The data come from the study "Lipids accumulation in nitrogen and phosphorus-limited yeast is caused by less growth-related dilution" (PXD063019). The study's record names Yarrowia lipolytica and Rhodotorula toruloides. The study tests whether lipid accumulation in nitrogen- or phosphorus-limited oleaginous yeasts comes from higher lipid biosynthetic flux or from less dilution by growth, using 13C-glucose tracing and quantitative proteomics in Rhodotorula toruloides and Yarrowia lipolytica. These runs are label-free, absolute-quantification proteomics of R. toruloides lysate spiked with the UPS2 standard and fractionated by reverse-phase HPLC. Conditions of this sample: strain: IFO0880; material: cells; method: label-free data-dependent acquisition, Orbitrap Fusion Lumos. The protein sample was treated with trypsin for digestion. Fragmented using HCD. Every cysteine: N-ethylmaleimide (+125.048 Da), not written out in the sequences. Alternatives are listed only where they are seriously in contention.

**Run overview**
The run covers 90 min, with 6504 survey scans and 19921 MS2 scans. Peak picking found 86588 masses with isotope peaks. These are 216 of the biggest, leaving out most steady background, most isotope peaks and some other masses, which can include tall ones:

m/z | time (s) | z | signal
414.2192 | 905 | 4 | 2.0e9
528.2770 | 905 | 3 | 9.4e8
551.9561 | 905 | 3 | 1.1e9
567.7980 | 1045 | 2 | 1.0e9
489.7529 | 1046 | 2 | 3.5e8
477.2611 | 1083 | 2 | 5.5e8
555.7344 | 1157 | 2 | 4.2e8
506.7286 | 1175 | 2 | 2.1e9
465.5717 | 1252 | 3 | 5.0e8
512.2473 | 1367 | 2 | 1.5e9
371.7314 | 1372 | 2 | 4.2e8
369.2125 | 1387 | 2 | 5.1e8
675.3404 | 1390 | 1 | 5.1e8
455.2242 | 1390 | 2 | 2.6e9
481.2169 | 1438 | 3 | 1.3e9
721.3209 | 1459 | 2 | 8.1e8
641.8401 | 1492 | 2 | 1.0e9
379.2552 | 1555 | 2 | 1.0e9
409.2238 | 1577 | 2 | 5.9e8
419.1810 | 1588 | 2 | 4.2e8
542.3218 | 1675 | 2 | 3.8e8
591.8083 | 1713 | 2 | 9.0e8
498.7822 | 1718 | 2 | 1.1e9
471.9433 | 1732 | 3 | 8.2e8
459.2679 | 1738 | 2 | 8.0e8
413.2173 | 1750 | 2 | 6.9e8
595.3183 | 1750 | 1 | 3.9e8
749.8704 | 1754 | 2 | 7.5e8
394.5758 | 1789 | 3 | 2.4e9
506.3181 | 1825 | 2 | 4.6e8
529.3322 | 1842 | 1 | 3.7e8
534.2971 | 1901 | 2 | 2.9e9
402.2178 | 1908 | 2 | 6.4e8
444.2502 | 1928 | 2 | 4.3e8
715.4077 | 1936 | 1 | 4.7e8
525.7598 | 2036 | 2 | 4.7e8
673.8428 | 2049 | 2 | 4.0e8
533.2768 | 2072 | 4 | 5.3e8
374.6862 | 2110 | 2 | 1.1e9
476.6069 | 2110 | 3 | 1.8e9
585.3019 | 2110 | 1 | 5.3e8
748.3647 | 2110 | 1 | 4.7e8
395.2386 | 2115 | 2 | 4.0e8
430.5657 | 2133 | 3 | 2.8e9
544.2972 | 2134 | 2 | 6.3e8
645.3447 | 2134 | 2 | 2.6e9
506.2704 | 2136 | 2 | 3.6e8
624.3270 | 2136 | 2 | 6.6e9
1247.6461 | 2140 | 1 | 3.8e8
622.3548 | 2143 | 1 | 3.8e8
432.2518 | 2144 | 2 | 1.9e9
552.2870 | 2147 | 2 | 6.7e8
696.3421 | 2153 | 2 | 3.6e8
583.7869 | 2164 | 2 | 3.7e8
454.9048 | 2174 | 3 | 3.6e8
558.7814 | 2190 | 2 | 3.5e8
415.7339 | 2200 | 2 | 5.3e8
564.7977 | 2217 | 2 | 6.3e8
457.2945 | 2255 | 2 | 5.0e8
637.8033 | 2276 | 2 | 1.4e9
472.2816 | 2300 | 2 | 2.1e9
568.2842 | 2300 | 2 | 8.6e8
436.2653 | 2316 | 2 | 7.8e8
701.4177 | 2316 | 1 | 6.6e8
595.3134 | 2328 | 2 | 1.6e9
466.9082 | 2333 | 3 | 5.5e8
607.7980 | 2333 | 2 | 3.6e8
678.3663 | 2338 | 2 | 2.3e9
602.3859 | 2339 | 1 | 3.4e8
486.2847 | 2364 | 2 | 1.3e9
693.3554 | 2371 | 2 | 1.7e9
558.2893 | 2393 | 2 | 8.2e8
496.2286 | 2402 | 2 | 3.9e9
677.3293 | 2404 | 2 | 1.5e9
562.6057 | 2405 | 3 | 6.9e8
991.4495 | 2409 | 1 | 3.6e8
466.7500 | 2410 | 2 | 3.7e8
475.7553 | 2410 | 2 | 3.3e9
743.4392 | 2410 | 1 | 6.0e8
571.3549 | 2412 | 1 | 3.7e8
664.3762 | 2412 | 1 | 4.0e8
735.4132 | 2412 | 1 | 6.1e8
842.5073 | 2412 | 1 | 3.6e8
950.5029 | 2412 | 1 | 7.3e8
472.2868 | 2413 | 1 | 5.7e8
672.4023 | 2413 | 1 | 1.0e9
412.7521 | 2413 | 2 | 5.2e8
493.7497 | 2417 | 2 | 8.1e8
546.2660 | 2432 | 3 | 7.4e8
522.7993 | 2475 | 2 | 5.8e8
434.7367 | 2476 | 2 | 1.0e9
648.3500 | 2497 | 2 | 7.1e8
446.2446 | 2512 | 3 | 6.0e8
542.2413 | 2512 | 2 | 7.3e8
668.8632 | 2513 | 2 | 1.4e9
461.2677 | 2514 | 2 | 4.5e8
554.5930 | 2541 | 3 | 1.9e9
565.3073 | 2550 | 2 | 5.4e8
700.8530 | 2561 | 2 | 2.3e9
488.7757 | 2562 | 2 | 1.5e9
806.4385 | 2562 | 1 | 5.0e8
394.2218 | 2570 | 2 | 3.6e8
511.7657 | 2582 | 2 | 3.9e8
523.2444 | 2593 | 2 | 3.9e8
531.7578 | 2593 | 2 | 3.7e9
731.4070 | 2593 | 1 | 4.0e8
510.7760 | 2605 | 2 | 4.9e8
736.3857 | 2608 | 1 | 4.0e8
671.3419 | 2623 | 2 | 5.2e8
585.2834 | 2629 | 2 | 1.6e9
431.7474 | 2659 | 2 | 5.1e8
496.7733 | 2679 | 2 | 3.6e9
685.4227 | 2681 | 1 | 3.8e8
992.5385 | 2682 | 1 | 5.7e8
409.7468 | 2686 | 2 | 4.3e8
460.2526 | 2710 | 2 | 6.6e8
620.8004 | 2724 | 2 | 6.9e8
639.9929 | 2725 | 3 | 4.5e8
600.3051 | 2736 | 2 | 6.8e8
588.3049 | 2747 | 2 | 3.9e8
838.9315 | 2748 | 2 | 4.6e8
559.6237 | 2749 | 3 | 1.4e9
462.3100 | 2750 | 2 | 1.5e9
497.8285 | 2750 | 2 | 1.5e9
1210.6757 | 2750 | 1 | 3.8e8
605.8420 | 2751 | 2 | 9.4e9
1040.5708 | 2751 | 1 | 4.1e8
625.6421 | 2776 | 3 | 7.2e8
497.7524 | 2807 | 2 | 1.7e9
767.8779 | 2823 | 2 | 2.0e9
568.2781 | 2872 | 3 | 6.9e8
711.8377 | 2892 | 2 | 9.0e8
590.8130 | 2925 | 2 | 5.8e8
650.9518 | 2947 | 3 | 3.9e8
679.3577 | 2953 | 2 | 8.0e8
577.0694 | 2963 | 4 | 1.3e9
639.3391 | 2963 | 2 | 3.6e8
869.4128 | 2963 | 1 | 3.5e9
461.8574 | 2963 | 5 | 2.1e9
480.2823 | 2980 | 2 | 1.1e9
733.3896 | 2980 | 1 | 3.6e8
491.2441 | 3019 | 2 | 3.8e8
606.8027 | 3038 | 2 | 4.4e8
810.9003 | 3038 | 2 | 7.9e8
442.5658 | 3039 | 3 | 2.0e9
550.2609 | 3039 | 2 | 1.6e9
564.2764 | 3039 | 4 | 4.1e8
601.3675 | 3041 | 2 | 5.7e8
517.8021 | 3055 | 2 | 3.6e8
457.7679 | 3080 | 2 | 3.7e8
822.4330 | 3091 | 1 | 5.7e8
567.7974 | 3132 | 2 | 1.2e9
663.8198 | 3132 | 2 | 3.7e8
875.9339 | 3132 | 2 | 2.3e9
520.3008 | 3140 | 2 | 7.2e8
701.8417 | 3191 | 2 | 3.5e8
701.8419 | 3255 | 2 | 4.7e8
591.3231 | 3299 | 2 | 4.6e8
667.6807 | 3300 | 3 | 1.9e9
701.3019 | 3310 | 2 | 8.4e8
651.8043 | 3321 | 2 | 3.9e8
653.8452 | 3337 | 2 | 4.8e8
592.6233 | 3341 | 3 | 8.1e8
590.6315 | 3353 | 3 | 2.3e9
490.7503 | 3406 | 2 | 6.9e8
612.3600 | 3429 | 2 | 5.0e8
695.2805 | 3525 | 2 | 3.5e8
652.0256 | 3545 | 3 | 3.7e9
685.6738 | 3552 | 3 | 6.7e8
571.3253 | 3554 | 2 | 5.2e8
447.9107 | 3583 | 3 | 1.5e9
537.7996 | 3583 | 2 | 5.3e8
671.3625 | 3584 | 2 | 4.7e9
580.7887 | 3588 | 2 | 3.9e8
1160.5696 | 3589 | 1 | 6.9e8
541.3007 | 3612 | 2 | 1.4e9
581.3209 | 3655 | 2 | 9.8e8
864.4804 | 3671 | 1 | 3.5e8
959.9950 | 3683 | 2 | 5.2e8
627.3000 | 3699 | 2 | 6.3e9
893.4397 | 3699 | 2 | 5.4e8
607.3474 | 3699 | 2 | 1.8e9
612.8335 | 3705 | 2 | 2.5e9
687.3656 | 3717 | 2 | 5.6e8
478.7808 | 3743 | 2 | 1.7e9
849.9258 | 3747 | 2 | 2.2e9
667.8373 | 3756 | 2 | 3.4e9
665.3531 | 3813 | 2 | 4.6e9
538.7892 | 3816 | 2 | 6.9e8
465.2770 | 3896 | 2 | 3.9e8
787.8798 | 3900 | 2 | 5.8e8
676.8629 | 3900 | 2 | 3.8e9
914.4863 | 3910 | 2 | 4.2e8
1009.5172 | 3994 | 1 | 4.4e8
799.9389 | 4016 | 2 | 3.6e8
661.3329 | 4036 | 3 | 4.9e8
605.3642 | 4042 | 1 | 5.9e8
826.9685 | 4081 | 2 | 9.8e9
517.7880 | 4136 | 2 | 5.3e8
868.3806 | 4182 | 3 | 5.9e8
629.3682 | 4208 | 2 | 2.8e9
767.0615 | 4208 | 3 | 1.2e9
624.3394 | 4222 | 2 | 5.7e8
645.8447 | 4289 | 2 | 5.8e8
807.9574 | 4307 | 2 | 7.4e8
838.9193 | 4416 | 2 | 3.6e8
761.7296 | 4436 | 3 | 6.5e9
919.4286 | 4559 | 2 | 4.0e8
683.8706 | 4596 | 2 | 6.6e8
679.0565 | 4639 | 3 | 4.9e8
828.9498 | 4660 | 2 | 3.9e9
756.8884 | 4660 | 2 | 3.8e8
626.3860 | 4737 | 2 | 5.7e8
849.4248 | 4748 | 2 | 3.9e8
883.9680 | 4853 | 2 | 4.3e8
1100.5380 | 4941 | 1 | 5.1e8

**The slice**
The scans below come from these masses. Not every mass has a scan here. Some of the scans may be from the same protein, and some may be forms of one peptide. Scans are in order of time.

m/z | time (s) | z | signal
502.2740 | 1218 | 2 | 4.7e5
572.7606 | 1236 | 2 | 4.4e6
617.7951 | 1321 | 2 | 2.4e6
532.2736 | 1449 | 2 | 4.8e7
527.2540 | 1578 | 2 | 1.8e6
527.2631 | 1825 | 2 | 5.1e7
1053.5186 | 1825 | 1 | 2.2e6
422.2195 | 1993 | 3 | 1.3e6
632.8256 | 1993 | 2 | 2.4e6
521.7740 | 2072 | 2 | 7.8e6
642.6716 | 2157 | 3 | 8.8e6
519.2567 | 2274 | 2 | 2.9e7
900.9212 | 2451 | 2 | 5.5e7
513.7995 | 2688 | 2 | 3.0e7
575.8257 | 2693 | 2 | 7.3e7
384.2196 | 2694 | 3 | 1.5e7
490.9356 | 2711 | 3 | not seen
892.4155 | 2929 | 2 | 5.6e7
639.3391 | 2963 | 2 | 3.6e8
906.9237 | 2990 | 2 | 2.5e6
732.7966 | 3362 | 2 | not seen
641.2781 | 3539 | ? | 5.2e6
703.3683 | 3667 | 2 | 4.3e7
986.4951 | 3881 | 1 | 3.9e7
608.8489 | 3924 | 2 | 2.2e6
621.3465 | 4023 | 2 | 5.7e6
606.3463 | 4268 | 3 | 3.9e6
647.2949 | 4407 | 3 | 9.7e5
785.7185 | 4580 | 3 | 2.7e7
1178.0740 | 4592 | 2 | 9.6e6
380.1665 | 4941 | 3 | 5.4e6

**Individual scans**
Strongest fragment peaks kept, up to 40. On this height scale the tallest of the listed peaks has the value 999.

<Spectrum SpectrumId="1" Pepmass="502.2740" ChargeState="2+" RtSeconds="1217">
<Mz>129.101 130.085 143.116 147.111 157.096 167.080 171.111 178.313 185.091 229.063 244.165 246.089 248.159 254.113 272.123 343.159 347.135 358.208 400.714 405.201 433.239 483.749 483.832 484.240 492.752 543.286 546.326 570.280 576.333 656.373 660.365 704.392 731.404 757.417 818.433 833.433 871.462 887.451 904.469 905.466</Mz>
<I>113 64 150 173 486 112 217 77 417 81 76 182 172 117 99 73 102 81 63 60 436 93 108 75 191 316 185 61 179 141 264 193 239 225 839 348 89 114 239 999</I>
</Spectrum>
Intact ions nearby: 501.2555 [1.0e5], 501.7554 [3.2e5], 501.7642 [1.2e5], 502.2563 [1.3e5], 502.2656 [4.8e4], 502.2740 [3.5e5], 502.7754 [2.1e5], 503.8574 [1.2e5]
First choice: VAEQSASALK - 99%
Source protein: FGENESH: predicted gene_10.30 protein (FGENESH: predicted gene_10.30, A0A0K3CKX2)
Ion assignments:
y1-H2O 129.101
y1-NH3 130.085
a2 143.116
y1 147.111
b2 171.111
y6 576.333
y7 704.392
y8 833.433
y9-NH3 887.451
y9 904.469
Likely interfering peptide: MNTIANNPK, 2+, precursor 501.76. Ions: y2 244.165, b2 246.089, b3 347.135, y3 358.208, y5 543.286, y6 656.373, y7 757.417, y8 871.462

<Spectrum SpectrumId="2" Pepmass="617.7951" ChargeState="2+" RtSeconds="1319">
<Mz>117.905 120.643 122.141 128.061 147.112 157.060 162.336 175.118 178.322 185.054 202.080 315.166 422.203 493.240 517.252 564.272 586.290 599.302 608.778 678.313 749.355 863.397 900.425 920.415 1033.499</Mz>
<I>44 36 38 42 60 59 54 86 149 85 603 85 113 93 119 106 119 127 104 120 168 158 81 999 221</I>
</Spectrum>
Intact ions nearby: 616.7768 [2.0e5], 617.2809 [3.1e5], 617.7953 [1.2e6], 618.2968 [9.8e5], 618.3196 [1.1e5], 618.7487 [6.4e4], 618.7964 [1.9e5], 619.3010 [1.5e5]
First choice: SNIGNANAAGMSK - 99%
Source protein: Major facilitator superfamily domain-containing protein (AAT19DRAFT_16161, A0A2T0A5X2)
Ion assignments:
y1 147.112
b2-NH3 185.054
b2 202.080
b3 315.166
y4 422.203
y5 493.240
y11²⁺ 517.252
y6 564.272
p-H2O²⁺ 608.778
y7 678.313
y8 749.355
y9 863.397
y10 920.415
y11 1033.499

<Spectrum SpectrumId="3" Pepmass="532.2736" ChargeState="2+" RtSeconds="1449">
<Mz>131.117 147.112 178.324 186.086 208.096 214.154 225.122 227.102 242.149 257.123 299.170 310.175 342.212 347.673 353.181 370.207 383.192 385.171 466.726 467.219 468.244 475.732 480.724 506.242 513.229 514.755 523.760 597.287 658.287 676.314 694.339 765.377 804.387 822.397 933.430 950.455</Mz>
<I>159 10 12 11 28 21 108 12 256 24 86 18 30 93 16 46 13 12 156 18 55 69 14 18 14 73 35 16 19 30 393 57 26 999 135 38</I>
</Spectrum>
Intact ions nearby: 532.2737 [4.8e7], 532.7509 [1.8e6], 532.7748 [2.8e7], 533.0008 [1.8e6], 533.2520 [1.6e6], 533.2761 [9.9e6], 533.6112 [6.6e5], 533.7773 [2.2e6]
First choice: LQGAPEGTYK - 99%
Source protein: FGENESH: predicted gene_10.30 protein (FGENESH: predicted gene_10.30, A0A0K3CKX2)
Ion assignments:
y1 147.112
internal-QG 186.086
a2 214.154
b2-NH3 225.122
internal-PE 227.102
b2 242.149
internal-QGA 257.123
b3 299.170
y2 310.175
a4 342.212
y6²⁺ 347.673
b4-NH3 353.181
b4 370.207
y7²⁺ 383.192
internal-PEGT 385.171
y9-H2O²⁺ 466.726
y9-NH3²⁺ 467.219
y4 468.244
y9²⁺ 475.732
p-NH3²⁺ 523.760
y5 597.287
y6 694.339
y7 765.377
y8-H2O 804.387
y8 822.397
y9-NH3 933.430
y9 950.455

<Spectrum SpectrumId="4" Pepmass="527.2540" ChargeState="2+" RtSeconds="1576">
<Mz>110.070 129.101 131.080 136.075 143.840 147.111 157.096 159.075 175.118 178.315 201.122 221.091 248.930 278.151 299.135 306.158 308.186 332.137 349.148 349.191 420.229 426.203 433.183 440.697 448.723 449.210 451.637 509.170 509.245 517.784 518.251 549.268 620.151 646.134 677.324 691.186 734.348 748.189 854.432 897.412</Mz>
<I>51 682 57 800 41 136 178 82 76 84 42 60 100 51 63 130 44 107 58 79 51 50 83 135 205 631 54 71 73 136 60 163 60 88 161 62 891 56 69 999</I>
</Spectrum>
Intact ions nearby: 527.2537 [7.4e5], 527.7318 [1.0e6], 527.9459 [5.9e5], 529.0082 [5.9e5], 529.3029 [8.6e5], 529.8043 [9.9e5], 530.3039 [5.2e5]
First choice: GVYGQEAAMK - 99%
Source protein: CP-type G domain-containing protein (FGENESH: predicted gene_1.161, A0A0K3C784)
Ion assignments:
a2 129.101
Y immonium 136.075
y1 147.111
b2 157.096
internal-YG 221.091
y2 278.151
internal-YGQ 349.148
y3 349.191
y4 420.229
y8-NH3²⁺ 440.697
y8²⁺ 449.210
p-H2O²⁺ 518.251
y5 549.268
y6 677.324
y7 734.348
y8 897.412

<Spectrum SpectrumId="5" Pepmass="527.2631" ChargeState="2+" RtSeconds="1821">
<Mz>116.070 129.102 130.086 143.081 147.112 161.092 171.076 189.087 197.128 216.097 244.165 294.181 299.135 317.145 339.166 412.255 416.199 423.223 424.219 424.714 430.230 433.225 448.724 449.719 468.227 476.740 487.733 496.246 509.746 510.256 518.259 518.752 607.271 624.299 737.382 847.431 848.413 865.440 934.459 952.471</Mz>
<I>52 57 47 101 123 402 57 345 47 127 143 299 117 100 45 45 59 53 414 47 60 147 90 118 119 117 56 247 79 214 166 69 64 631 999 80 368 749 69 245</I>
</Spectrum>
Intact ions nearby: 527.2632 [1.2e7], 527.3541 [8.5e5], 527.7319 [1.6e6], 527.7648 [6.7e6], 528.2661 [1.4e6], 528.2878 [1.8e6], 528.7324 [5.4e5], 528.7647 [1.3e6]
First choice: TSQLNSEFK - 99%
Source protein: RHTO0S30e00826g1_1 (RHTO0S_30e00826g, A0A061BIA6)
Ion assignments:
y1-H2O 129.102
y1-NH3 130.086
y1 147.112
a2 161.092
b2-H2O 171.076
b2 189.087
internal-SQ 216.097
y2 294.181
b3-H2O 299.135
b3 317.145
y3 423.223
y7-H2O²⁺ 424.219
y7-NH3²⁺ 424.714
b4 430.230
y7²⁺ 433.225
y8-NH3²⁺ 468.227
y8²⁺ 476.740
y4 510.256
p-H2O²⁺ 518.259
p-NH3²⁺ 518.752
y5-NH3 607.271
y5 624.299
y6 737.382
y7-H2O 847.431
y7-NH3 848.413
y7 865.440
y8-H2O 934.459
y8 952.471

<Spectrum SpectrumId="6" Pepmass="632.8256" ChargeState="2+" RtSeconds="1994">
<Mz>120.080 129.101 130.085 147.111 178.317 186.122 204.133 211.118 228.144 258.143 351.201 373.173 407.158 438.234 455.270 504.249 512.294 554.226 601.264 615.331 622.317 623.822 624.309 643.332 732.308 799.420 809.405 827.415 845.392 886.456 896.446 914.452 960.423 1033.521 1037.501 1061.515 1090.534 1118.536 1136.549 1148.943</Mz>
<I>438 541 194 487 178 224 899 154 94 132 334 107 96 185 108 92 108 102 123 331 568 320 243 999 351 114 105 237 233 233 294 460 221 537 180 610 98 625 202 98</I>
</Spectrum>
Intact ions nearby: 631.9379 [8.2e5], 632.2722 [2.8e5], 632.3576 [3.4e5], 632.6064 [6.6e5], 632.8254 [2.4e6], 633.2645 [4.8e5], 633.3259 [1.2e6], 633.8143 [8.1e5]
First choice: ARVQGMPSSFGK - 99%
Source protein: CP-type G domain-containing protein (FGENESH: predicted gene_1.161, A0A0K3C784)
Ion assignments:
F immonium 120.080
y1-H2O 129.101
y1-NH3 130.085
y1 147.111
y2-H2O 186.122
y2 204.133
b2-NH3 211.118
b2 228.144
y3 351.201
y4 438.234
b4 455.270
b5 512.294
y6 622.317
p-H2O²⁺ 623.822
p-NH3²⁺ 624.309
b6 643.332
a8 799.420
b8-H2O 809.405
b8 827.415
a9 886.456
b9-H2O 896.446
b9 914.452
a10 1033.521
y10 1037.501
b10 1061.515
a11 1090.534
b11 1118.536

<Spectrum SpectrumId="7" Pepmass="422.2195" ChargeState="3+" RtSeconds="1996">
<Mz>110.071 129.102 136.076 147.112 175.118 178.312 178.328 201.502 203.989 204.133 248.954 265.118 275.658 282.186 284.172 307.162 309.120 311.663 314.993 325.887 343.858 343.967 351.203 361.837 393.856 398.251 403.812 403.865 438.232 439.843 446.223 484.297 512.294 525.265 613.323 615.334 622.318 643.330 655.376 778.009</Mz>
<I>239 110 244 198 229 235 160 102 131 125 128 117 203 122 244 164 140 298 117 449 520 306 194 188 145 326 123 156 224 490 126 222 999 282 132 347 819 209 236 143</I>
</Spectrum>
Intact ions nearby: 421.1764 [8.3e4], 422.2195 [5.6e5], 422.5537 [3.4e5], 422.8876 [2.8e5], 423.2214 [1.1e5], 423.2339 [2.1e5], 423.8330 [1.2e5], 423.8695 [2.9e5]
Same neutral mass as scan 6, at another charge and at about the same time. The peaks in common include that scan's b5, b6, y1, y2, y3, y4 and y6.
First choice: ARVQGMPSSFGK - 99%
Source protein: CP-type G domain-containing protein (FGENESH: predicted gene_1.161, A0A0K3C784)
Ion assignments:
y1-H2O 129.102
y1 147.112
y2 204.133
y6²⁺ 311.663
y3 351.203
y4 438.232
a5 484.297
b5 512.294
y5 525.265
a6 615.334
y6 622.318
b6 643.330

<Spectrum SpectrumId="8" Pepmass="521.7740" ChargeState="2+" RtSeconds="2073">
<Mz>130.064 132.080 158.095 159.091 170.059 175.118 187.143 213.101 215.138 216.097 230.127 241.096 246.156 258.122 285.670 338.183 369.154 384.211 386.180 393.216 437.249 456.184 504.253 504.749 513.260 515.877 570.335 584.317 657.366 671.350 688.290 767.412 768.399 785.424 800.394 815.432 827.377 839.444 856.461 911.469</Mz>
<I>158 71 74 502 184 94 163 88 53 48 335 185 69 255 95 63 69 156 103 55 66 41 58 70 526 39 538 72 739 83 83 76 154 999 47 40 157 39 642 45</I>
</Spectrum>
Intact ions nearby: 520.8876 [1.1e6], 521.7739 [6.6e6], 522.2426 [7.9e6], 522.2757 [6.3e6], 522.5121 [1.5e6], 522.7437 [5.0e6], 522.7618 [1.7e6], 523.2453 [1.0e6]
First choice: WAQSPNLAR - 99%
Source protein: Inner centromere protein ARK-binding domain-containing protein (FGENESH: predicted gene_2.150, A0A0K3C9C2)
Ion assignments:
W immonium 159.091
y1 175.118
internal-QS 216.097
a2 230.127
y2 246.156
b2 258.122
y5²⁺ 285.670
b3-NH3 369.154
y7-H2O²⁺ 384.211
b3 386.180
y7²⁺ 393.216
b4-NH3 456.184
p-NH3²⁺ 513.260
y5 570.335
y6 657.366
y7-H2O 767.412
y7-NH3 768.399
y7 785.424
y8 856.461

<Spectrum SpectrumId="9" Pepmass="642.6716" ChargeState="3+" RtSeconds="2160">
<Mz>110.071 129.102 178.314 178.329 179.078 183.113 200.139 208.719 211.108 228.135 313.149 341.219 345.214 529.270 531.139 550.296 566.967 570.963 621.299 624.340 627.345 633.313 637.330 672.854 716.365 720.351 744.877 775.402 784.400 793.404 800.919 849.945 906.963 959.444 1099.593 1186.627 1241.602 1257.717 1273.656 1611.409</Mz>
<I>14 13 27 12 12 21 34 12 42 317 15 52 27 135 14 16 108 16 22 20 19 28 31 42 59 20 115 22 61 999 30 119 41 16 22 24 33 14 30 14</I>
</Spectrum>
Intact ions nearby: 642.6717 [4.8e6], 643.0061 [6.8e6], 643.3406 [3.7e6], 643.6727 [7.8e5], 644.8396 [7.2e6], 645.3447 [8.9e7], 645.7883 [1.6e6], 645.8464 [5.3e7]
First choice: INLPGSASSSSAARPANPTK - 99%
Source protein: Inner centromere protein ARK-binding domain-containing protein (FGENESH: predicted gene_2.150, A0A0K3C9C2)
Ion assignments:
y1-H2O 129.102
a2 200.139
b2-NH3 211.108
b2 228.135
internal-NPT 313.149
b3 341.219
y3 345.214
y17³⁺ 529.270
y11²⁺ 550.296
y18³⁺ 566.967
y6 627.345
y13²⁺ 637.330
y14²⁺ 672.854
y15²⁺ 716.365
y16²⁺ 744.877
y17-H2O²⁺ 784.400
y17²⁺ 793.404
y18²⁺ 849.945
y19²⁺ 906.963
y11 1099.593
y12 1186.627
y13 1273.656

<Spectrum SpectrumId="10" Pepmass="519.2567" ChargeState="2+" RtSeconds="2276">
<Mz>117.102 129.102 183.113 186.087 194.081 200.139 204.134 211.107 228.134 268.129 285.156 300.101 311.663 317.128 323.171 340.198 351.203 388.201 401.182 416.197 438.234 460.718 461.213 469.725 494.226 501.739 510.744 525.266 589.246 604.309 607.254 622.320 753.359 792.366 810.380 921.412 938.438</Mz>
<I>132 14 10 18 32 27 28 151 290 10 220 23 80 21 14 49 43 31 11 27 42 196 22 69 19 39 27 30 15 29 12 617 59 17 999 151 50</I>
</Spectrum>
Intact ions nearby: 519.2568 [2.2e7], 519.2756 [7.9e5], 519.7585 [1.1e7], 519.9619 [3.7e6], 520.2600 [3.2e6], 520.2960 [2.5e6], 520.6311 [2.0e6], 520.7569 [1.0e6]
Against scan 6, this peptide measures about 227.14 Da lighter. Recurring here: scan 6's y2, y3, y4 and y6. Moved by the same mass: that scan's b4 to 228.134 (b2 here), b5 to 285.156 (b3 here), b6 to 416.197 (b4 here), y10 to 810.380 (y8 here).
First choice: VQGMPSSFGK - 99%
Source protein: CP-type G domain-containing protein (FGENESH: predicted gene_1.161, A0A0K3C784)
Ion assignments:
y1-H2O 129.102
internal-QG 186.087
a2 200.139
y2 204.134
b2-NH3 211.107
b2 228.134
b3-NH3 268.129
b3 285.156
y6²⁺ 311.663
internal-QGM 317.128
y3 351.203
a4 388.201
b4 416.197
y4 438.234
y9-H2O²⁺ 460.718
y9-NH3²⁺ 461.213
y9²⁺ 469.725
p-NH3²⁺ 510.744
y5 525.266
y6-H2O 604.309
y6 622.320
y7 753.359
y8-H2O 792.366
y8 810.380
y9-NH3 921.412
y9 938.438

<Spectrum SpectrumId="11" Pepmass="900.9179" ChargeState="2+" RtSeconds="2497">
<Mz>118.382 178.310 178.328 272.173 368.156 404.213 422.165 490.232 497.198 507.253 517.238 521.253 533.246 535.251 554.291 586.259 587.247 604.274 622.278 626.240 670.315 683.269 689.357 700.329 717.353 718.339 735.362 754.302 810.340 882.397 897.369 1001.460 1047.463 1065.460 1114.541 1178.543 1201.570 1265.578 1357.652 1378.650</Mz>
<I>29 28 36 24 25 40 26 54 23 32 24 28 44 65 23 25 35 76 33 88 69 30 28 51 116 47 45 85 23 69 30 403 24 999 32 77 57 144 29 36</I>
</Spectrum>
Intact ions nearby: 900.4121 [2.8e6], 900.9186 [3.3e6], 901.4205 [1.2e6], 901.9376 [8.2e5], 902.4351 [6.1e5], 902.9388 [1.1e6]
First choice: YGSNLSIPASSSDM[Oxidation]QAR isolated at M+1 - 90%
Source protein: glutathione transferase (FGENESH: predicted gene_1.483, A0A0K3C7I6)
Ion assignments:
b4 422.165
a5 507.253
b5-H2O 517.238
y4 521.253
b5 535.251
b6-H2O 604.274
b6 622.278
b7-H2O 717.353
b7-NH3 718.339
b7 735.362
y7 810.340
y8 897.369
y10-CH4SO 1001.460
y10-H2O 1047.463
y10 1065.460
y11-CH4SO 1114.541
y11 1178.543
y12-CH4SO 1201.570
y12 1265.578
y13 1378.650

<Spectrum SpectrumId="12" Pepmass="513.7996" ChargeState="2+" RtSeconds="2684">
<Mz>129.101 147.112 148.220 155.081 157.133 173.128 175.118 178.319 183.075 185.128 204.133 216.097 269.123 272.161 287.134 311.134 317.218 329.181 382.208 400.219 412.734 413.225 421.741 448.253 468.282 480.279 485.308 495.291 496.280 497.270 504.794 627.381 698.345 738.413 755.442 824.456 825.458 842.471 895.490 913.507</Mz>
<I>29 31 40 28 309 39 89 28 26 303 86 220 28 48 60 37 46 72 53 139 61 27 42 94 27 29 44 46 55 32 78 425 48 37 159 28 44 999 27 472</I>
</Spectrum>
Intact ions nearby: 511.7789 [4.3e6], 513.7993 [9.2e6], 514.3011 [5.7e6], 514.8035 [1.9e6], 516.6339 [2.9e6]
First choice: IASQLPLER - 99%
Source protein: histidine kinase (FGENESH: predicted gene_1.16, A0A0K3C6R1)
Ion assignments:
a2 157.133
y1 175.118
b2 185.128
internal-SQ 216.097
b3 272.161
y2-NH3 287.134
internal-SQL 329.181
b4-H2O 382.208
b4 400.219
y7-H2O²⁺ 412.734
y7-NH3²⁺ 413.225
y7²⁺ 421.741
y8-H2O²⁺ 448.253
b5-H2O 495.291
b5-NH3 496.280
y4-NH3 497.270
p-H2O²⁺ 504.794
y5 627.381
y6-NH3 738.413
y6 755.442
y7-H2O 824.456
y7 842.471
y8-H2O 895.490
y8 913.507

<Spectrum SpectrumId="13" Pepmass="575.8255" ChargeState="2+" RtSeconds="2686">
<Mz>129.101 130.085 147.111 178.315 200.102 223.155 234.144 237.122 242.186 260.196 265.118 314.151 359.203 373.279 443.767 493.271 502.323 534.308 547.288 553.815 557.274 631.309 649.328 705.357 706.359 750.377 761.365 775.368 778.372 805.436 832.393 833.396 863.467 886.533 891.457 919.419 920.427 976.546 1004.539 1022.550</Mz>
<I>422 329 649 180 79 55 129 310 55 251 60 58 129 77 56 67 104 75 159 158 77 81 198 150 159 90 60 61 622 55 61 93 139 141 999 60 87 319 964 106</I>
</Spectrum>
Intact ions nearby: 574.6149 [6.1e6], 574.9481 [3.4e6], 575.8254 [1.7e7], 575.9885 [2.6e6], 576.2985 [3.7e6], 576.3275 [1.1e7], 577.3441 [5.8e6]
First choice: TYLRDELLK - 99%
Source protein: histidinol-phosphate transaminase (FGENESH: predicted gene_3.420, A0A0K3CB42)
Ion assignments:
y1-H2O 129.101
y1-NH3 130.085
y1 147.111
a2 237.122
y2-H2O 242.186
y2 260.196
b2 265.118
y3 373.279
y7²⁺ 443.767
y4 502.323
b4 534.308
b5-H2O 631.309
b5 649.328
a6 750.377
b6 778.372
y7 886.533
b7 891.457
a8 976.546
b8 1004.539
Likely interfering peptide: HIELPDVSGGSSGQPSR, 3+, precursor 574.95. Ions: y3 359.203, b6 705.357, y8 775.368, y9 832.393, y10 919.419

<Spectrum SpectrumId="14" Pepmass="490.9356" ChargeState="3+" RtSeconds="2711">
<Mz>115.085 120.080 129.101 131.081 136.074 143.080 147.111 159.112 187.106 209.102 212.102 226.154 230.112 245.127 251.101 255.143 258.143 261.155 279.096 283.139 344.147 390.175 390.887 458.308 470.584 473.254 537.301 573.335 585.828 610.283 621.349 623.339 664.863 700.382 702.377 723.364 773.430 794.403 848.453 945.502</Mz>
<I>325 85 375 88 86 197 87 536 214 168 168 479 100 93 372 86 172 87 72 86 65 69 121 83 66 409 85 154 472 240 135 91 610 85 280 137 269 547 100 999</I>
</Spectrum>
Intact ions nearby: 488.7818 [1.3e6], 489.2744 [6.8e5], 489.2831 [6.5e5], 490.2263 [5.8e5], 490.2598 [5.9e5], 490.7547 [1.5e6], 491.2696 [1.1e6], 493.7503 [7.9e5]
First choice: AASAPKPPQFSLEK - 99%
Source protein: histidinol-phosphate transaminase (FGENESH: predicted gene_3.420, A0A0K3CB42)
Ion assignments:
a2 115.085
F immonium 120.080
y1-H2O 129.101
b2 143.080
y1 147.111
b3-H2O 212.102
internal-PK 226.154
b3 230.112
b6-NH3²⁺ 255.143
y2-H2O 258.143
b4-H2O 283.139
y8²⁺ 473.254
y9²⁺ 537.301
y10²⁺ 585.828
y11²⁺ 621.349
b7 623.339
y12²⁺ 664.863
y13²⁺ 700.382
b9 848.453
y8 945.502

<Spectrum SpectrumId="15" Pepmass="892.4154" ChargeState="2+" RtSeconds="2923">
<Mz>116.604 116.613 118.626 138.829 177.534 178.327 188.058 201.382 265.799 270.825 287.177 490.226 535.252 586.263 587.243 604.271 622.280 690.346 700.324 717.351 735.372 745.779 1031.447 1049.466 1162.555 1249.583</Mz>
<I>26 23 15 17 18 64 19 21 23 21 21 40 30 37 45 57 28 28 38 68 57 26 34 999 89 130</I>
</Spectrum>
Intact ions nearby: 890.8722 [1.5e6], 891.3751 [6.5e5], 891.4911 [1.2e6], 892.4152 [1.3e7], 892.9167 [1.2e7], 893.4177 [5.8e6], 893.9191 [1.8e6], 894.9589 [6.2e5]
First choice: YGSNLSIPASSSDMQAR - 60%
Source protein: glutathione transferase (FGENESH: predicted gene_1.483, A0A0K3C7I6), if the peptide is right
Ion assignments:
b5 535.252
b6-H2O 604.271
b6 622.280
b7-H2O 717.351
b7 735.372
y10-H2O 1031.447
y10 1049.466
y11 1162.555
y12 1249.583

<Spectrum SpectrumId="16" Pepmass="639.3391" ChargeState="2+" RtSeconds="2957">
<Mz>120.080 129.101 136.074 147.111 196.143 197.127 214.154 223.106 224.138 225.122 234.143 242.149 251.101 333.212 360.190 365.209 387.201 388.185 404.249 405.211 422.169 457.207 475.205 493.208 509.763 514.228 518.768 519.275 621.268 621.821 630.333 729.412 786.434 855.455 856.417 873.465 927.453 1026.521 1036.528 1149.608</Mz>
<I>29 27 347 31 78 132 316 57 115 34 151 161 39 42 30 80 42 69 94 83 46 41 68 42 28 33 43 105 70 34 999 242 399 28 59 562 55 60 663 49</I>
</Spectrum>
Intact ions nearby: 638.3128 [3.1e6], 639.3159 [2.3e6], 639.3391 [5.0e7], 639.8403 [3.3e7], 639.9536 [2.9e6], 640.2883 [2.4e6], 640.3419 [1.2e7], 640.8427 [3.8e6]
First choice: QLYSGPIDAVSK - 60% or QLYSGPLDAVSK - 35%
I/L variants: identical fragment masses.
Source protein: FGENESH: predicted gene_10.30 protein (FGENESH: predicted gene_10.30, A0A0K3CKX2)
Ion assignments for the first candidate:
y1-H2O 129.101
Y immonium 136.074
y1 147.111
a2 214.154
internal-YS-CO 223.106
b2-H2O 224.138
b2-NH3 225.122
y2 234.143
b2 242.149
internal-YS 251.101
y3 333.212
y7²⁺ 365.209
b3-H2O 387.201
b3-NH3 388.185
y4 404.249
b3 405.211
y10-H2O²⁺ 509.763
y10²⁺ 518.768
y5 519.275
p-H2O²⁺ 630.333
y7 729.412
y8 786.434
y9-H2O 855.455
b8-H2O 856.417
y9 873.465
b9-H2O 927.453
b10-H2O 1026.521
y10 1036.528
y11 1149.608

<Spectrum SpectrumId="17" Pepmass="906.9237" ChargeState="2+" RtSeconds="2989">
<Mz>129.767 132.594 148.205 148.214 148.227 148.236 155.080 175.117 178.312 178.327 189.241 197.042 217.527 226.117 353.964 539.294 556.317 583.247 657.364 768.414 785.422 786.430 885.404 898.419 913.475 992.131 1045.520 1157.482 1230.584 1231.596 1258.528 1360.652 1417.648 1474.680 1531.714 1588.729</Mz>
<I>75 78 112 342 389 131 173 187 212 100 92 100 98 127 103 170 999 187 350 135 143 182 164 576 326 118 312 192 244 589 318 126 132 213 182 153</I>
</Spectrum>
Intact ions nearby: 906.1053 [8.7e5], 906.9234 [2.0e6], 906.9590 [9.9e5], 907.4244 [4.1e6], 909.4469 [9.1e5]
First choice: PGAGGGGEWMQQTPGGGLR - 90%
Source protein: Proteophosphoglycan ppg4 (FGENESH: predicted gene_11.111, A0A0K3CJB3)
Ion assignments:
b2 155.080
y1 175.117
b3 226.117
y6-NH3 539.294
y6 556.317
b8 583.247
y7 657.364
y8 785.422
y9 913.475
y11 1230.584

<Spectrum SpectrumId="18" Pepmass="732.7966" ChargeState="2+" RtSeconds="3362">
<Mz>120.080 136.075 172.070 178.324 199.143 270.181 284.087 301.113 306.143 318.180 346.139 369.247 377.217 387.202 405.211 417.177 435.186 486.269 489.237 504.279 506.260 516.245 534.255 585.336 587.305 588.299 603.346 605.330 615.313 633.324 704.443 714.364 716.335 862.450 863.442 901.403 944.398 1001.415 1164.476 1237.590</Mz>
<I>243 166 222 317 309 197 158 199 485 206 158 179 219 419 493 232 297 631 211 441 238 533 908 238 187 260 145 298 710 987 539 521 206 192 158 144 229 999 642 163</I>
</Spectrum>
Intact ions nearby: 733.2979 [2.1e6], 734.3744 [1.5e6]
First choice: GNEYGCEACLR - 99%
Source protein: histidinol-phosphate transaminase (FGENESH: predicted gene_3.420, A0A0K3CB42)
Ion assignments:
Y immonium 136.075
b2 172.070
b3-NH3 284.087
b3 301.113
y5 716.335
y6 944.398
y7 1001.415
y8 1164.476

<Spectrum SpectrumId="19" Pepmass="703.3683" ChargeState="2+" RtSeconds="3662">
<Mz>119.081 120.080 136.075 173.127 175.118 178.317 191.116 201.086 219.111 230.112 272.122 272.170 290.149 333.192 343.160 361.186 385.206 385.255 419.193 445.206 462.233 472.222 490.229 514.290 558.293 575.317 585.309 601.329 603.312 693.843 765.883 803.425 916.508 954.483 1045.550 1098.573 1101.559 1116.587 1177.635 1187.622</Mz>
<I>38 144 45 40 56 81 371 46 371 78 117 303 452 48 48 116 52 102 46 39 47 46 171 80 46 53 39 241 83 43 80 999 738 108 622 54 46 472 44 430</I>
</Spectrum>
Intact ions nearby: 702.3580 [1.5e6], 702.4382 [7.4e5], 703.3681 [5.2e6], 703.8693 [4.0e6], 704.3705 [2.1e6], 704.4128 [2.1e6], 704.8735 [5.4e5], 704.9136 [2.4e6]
First choice: AFAAELTTSELPR - 99%
Source protein: a variant or close relative of RHTO0S01e15456g1_1 (RHTO0S_01e15456g, A0A061AF04)
Ion assignments:
F immonium 120.080
y1 175.118
a2 191.116
internal-AE 201.086
b2 219.111
internal-AAE 272.122
y2 272.170
b3 290.149
a4 333.192
b4 361.186
internal-AAEL 385.206
y3 385.255
internal-FAAE 419.193
a5 462.233
b5-H2O 472.222
b5 490.229
a6 575.317
y5 601.329
b6 603.312
y7 803.425
y8 916.508
y9 1045.550
y10-H2O 1098.573
y10 1116.587
y11 1187.622

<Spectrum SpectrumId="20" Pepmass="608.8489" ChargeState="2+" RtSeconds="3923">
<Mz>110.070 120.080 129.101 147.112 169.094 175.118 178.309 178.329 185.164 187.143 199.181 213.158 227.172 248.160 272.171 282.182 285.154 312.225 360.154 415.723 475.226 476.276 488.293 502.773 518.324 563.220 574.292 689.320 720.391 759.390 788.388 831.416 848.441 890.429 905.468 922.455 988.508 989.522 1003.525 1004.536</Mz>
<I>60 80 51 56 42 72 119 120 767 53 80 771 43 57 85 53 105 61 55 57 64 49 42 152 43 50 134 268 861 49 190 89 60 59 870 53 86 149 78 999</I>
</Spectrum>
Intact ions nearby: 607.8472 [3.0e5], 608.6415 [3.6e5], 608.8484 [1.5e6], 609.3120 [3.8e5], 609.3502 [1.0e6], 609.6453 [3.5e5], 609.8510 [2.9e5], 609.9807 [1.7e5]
First choice: VLVGQPFDLTK - 99%
Source protein: FGENESH: predicted gene_10.30 protein (FGENESH: predicted gene_10.30, A0A0K3CKX2)
Ion assignments:
F immonium 120.080
y1-H2O 129.101
y1 147.112
a2 185.164
b2 213.158
y2 248.160
internal-VGQ 285.154
b3 312.225
internal-PFD 360.154
y7-H2O²⁺ 415.723
y4 476.276
y9²⁺ 502.773
y6 720.391
y7-NH3 831.416
y7 848.441
y8 905.468
y9 1004.536

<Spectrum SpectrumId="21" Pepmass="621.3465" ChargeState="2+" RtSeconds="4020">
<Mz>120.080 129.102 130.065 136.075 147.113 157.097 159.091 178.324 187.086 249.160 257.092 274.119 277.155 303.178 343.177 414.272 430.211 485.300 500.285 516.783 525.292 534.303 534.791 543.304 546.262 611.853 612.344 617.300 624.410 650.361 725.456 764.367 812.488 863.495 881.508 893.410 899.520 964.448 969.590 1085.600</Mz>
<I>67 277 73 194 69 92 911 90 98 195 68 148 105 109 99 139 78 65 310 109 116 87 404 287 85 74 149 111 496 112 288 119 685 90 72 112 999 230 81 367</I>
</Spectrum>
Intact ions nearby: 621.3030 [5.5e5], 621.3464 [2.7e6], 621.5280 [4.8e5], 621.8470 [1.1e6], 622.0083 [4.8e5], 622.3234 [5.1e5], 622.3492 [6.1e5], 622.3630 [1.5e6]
First choice: GVWSSTPLGPLK - 90% or GVWSSTPIGPLK - 5%
I/L variants: identical fragment masses.
Source protein: Mediator of RNA polymerase II transcription subunit 14 (FGENESH: predicted gene_3.513, A0A0K3CG79)
Ion assignments for the first candidate:
a2 129.102
y1 147.113
b2 157.097
W immonium 159.091
internal-WS 274.119
b3 343.177
y4 414.272
b4 430.211
y10-H2O²⁺ 534.303
y10-NH3²⁺ 534.791
y10²⁺ 543.304
p-H2O²⁺ 612.344
y6 624.410
y7 725.456
y8 812.488
y9-H2O 881.508
y9 899.520
y10 1085.600

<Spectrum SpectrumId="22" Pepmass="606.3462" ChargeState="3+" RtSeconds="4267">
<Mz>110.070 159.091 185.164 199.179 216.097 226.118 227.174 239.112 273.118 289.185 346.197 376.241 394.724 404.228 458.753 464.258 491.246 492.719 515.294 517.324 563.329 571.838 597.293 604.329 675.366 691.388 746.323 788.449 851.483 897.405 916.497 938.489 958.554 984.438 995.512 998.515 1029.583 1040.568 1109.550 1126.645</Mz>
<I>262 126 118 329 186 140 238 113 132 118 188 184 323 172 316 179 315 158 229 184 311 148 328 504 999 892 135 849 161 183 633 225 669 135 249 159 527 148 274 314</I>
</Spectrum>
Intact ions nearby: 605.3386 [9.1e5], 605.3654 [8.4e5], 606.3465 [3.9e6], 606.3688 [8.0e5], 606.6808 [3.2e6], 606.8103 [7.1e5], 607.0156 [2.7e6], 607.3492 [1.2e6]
First choice: AAHLAVQPAGLLALSDAAK - 99%
Source protein: Mediator of RNA polymerase II transcription subunit 14 (FGENESH: predicted gene_3.513, A0A0K3CG79)
Ion assignments:
H immonium 110.070
internal-LL-CO 199.179
internal-QP 226.118
internal-LL 227.174
y3 289.185
b7²⁺ 346.197
b8²⁺ 394.724
b10²⁺ 458.753
b5 464.258
y5 491.246
b11²⁺ 515.294
b6 563.329
b12²⁺ 571.838
y6 604.329
y7 675.366
b7 691.388
b10 916.497
y10 958.554
b11 1029.583
y12 1126.645

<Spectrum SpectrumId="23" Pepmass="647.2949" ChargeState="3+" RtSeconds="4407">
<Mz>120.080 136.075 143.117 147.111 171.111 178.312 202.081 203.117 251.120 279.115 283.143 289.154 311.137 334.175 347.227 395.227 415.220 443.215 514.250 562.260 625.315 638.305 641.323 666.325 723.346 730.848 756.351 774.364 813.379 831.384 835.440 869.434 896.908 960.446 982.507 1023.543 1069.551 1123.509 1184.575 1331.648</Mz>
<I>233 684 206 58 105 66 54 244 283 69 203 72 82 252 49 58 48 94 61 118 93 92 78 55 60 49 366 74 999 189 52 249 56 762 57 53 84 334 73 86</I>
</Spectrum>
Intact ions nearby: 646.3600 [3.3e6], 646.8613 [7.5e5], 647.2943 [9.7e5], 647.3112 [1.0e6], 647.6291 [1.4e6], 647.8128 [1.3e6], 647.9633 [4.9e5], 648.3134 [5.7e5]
First choice: FMNSEFDSLLDEEHVK - 99%
Source protein: Glutathione-S-transferase (FGENESH: predicted gene_18.41, A0A0K3CPH2)
Ion assignments:
F immonium 120.080
y1 147.111
a2 251.120
b2 279.115
y5 641.323
y11²⁺ 666.325
y12²⁺ 730.848
y6 756.351
y13²⁺ 774.364
y14²⁺ 831.384
y7 869.434
y15²⁺ 896.908
y8 982.507
y9 1069.551
y10 1184.575
y11 1331.648

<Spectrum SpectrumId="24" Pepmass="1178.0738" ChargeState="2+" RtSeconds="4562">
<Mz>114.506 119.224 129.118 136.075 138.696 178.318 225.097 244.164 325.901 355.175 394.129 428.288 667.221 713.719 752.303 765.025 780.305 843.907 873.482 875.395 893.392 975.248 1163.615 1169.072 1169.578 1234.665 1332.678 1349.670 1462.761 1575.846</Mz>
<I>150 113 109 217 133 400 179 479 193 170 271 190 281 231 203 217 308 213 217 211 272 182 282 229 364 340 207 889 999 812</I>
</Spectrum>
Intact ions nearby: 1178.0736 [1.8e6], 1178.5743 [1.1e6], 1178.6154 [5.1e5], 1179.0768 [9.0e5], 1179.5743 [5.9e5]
First choice: DDYSEGILLDANENALGHALPK - 90%
Source protein: histidinol-phosphate transaminase (FGENESH: predicted gene_3.420, A0A0K3CB42)
Ion assignments:
Y immonium 136.075
y2 244.164
b3 394.129
y4 428.288
b6 667.221
b7 780.305
y17²⁺ 873.482
b8-H2O 875.395
b8 893.392
y11 1163.615
p-H2O²⁺ 1169.072
p-NH3²⁺ 1169.578
y12 1234.665
y13-NH3 1332.678
y13 1349.670
y14 1462.761
y15 1575.846

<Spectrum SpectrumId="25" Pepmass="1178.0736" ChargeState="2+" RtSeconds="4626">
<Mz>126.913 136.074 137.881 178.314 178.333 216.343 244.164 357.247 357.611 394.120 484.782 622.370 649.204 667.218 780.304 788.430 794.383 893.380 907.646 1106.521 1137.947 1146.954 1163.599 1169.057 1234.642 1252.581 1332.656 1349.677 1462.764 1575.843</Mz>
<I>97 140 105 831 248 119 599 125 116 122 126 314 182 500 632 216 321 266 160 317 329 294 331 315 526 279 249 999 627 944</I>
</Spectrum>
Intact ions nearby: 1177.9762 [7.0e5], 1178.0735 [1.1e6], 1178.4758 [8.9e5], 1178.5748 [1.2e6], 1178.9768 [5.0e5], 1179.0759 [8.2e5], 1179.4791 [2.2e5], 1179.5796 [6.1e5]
The same precursor as scan 24. Recurring here: scan 24's b7, b8, y2, y11, y12, y13, y14 and y15.
First choice: DDYSEGILLDANENALGHALPK - 90%
Source protein: histidinol-phosphate transaminase (FGENESH: predicted gene_3.420, A0A0K3CB42)
Ion assignments:
Y immonium 136.074
y2 244.164
y3 357.247
b3 394.120
y6 622.370
b6-H2O 649.204
b6 667.218
b7 780.304
y15²⁺ 788.430
b8 893.380
y11 1163.599
p-H2O²⁺ 1169.057
y12 1234.642
y13-NH3 1332.656
y13 1349.677
y14 1462.764
y15 1575.843

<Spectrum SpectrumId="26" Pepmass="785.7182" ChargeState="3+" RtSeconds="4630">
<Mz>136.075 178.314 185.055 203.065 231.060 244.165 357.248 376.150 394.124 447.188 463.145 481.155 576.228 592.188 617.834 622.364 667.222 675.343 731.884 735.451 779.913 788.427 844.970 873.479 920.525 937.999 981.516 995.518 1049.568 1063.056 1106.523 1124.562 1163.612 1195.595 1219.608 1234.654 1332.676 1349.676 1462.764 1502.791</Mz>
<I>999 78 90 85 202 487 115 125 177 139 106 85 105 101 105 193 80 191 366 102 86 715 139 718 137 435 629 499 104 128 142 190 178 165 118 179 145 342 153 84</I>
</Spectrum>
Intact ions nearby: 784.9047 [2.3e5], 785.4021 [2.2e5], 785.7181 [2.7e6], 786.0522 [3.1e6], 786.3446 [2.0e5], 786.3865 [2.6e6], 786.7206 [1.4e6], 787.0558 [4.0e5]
Same neutral mass as scan 25, at another charge and at about the same time. Recurring here: scan 25's y2, y3, y6, y11, y12, y13, y14 and y15²⁺.
First choice: DDYSEGILLDANENALGHALPK - 99%
Source protein: histidinol-phosphate transaminase (FGENESH: predicted gene_3.420, A0A0K3CB42)
Ion assignments:
Y immonium 136.075
a2 203.065
b2 231.060
y2 244.165
y3 357.248
b3 394.124
b4-H2O 463.145
b4 481.155
b5-H2O 592.188
y12²⁺ 617.834
y6 622.364
b6 667.222
y13²⁺ 675.343
y14²⁺ 731.884
y7 735.451
y15-NH3²⁺ 779.913
y15²⁺ 788.427
y16²⁺ 844.970
y17²⁺ 873.479
y9 920.525
y18²⁺ 937.999
y19²⁺ 981.516
y10 1049.568
y20²⁺ 1063.056
y11 1163.612
y12 1234.654
y13 1349.676
y14 1462.764

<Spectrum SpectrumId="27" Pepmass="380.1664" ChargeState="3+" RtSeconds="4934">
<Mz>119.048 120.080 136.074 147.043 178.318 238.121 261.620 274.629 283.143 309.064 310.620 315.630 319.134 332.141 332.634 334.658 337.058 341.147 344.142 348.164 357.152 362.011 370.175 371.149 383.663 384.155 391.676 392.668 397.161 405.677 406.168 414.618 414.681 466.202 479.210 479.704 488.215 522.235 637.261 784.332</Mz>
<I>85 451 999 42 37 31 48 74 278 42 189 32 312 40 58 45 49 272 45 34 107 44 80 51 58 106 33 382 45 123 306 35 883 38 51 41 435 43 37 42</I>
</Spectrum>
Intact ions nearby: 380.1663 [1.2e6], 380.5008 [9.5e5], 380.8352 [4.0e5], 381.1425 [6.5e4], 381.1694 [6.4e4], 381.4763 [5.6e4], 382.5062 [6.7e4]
First choice: not identified

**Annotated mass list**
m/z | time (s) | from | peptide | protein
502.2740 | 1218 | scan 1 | VAEQSASALK | FGENESH: predicted gene_10.30 protein (A0A0K3CKX2)
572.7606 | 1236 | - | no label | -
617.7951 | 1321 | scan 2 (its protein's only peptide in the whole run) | SNIGNANAAGMSK | Major facilitator superfamily domain-containing protein (A0A2T0A5X2) (rests on one peptide)
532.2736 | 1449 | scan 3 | LQGAPEGTYK | FGENESH: predicted gene_10.30 protein (A0A0K3CKX2)
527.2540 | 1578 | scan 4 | GVYGQEAAMK | CP-type G domain-containing protein (A0A0K3C784)
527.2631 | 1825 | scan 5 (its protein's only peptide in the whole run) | TSQLNSEFK | RHTO0S30e00826g1_1 (A0A061BIA6) (rests on one peptide)
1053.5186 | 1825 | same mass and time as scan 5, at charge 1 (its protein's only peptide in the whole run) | TSQLNSEFK | RHTO0S30e00826g1_1 (A0A061BIA6) (rests on one peptide)
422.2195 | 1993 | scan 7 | ARVQGMPSSFGK | CP-type G domain-containing protein (A0A0K3C784)
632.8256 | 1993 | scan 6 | ARVQGMPSSFGK | CP-type G domain-containing protein (A0A0K3C784)
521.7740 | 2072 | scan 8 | WAQSPNLAR | Inner centromere protein ARK-binding domain-containing protein (A0A0K3C9C2)
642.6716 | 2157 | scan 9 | INLPGSASSSSAARPANPTK | Inner centromere protein ARK-binding domain-containing protein (A0A0K3C9C2)
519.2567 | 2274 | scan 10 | VQGMPSSFGK | CP-type G domain-containing protein (A0A0K3C784)
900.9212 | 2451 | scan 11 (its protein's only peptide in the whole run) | YGSNLSIPASSSDM[Oxidation]QAR isolated at M+1 | glutathione transferase (A0A0K3C7I6) (rests on one peptide)
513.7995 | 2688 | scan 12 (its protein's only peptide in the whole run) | IASQLPLER | histidine kinase (A0A0K3C6R1) (rests on one peptide)
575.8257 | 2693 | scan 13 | TYLRDELLK | histidinol-phosphate transaminase (A0A0K3CB42)
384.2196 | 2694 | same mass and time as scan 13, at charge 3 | TYLRDELLK | histidinol-phosphate transaminase (A0A0K3CB42)
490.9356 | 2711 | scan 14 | AASAPKPPQFSLEK | histidinol-phosphate transaminase (A0A0K3CB42)
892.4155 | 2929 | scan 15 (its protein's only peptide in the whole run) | YGSNLSIPASSSDMQAR (uncertain) | glutathione transferase (A0A0K3C7I6), if the peptide is right (rests on one peptide)
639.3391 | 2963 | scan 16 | QLYSGPIDAVSK (I or L uncertain) | FGENESH: predicted gene_10.30 protein (A0A0K3CKX2)
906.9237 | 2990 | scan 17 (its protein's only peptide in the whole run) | PGAGGGGEWMQQTPGGGLR | Proteophosphoglycan ppg4 (A0A0K3CJB3) (rests on one peptide)
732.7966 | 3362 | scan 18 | GNEYGCEACLR | histidinol-phosphate transaminase (A0A0K3CB42)
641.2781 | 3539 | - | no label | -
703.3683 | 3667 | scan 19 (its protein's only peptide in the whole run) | AFAAELTTSELPR | a variant or close relative of RHTO0S01e15456g1_1 (A0A061AF04) (rests on one peptide)
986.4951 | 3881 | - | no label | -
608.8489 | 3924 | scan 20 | VLVGQPFDLTK | FGENESH: predicted gene_10.30 protein (A0A0K3CKX2)
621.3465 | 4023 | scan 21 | GVWSSTPLGPLK | Mediator of RNA polymerase II transcription subunit 14 (A0A0K3CG79)
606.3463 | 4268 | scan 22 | AAHLAVQPAGLLALSDAAK | Mediator of RNA polymerase II transcription subunit 14 (A0A0K3CG79)
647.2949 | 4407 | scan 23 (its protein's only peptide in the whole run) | FMNSEFDSLLDEEHVK | Glutathione-S-transferase (A0A0K3CPH2) (rests on one peptide)
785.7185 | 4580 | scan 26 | DDYSEGILLDANENALGHALPK | histidinol-phosphate transaminase (A0A0K3CB42)
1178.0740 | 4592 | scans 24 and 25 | DDYSEGILLDANENALGHALPK | histidinol-phosphate transaminase (A0A0K3CB42)
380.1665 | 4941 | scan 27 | no label | -

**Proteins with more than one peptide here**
- Scans 1, 3, 16 and 20: 4 peptides of FGENESH: predicted gene_10.30 protein (FGENESH: predicted gene_10.30, A0A0K3CKX2). These scans cover residues 1808-1817, 1830-1840, 1950-1961 and 2040-2049 of its 2144 residues.
- Scans 4, 6, 7 and 10: 3 peptides of CP-type G domain-containing protein (FGENESH: predicted gene_1.161, A0A0K3C784). These scans cover residues 215-224 and 518-529 of its 547 residues.
- Scans 8 and 9: 2 peptides of Inner centromere protein ARK-binding domain-containing protein (FGENESH: predicted gene_2.150, A0A0K3C9C2). These scans cover residues 1163-1182 and 1237-1245 of its 1320 residues.
- Scans 13, 14, 18, 24, 25 and 26: 4 peptides of histidinol-phosphate transaminase (FGENESH: predicted gene_3.420, A0A0K3CB42). These scans cover residues 3-16, 33-54, 313-321 and 372-382 of its 403 residues.
- Scans 21 and 22: 2 peptides of Mediator of RNA polymerase II transcription subunit 14 (FGENESH: predicted gene_3.513, A0A0K3CG79). These scans cover residues 284-295 and 888-906 of its 1023 residues.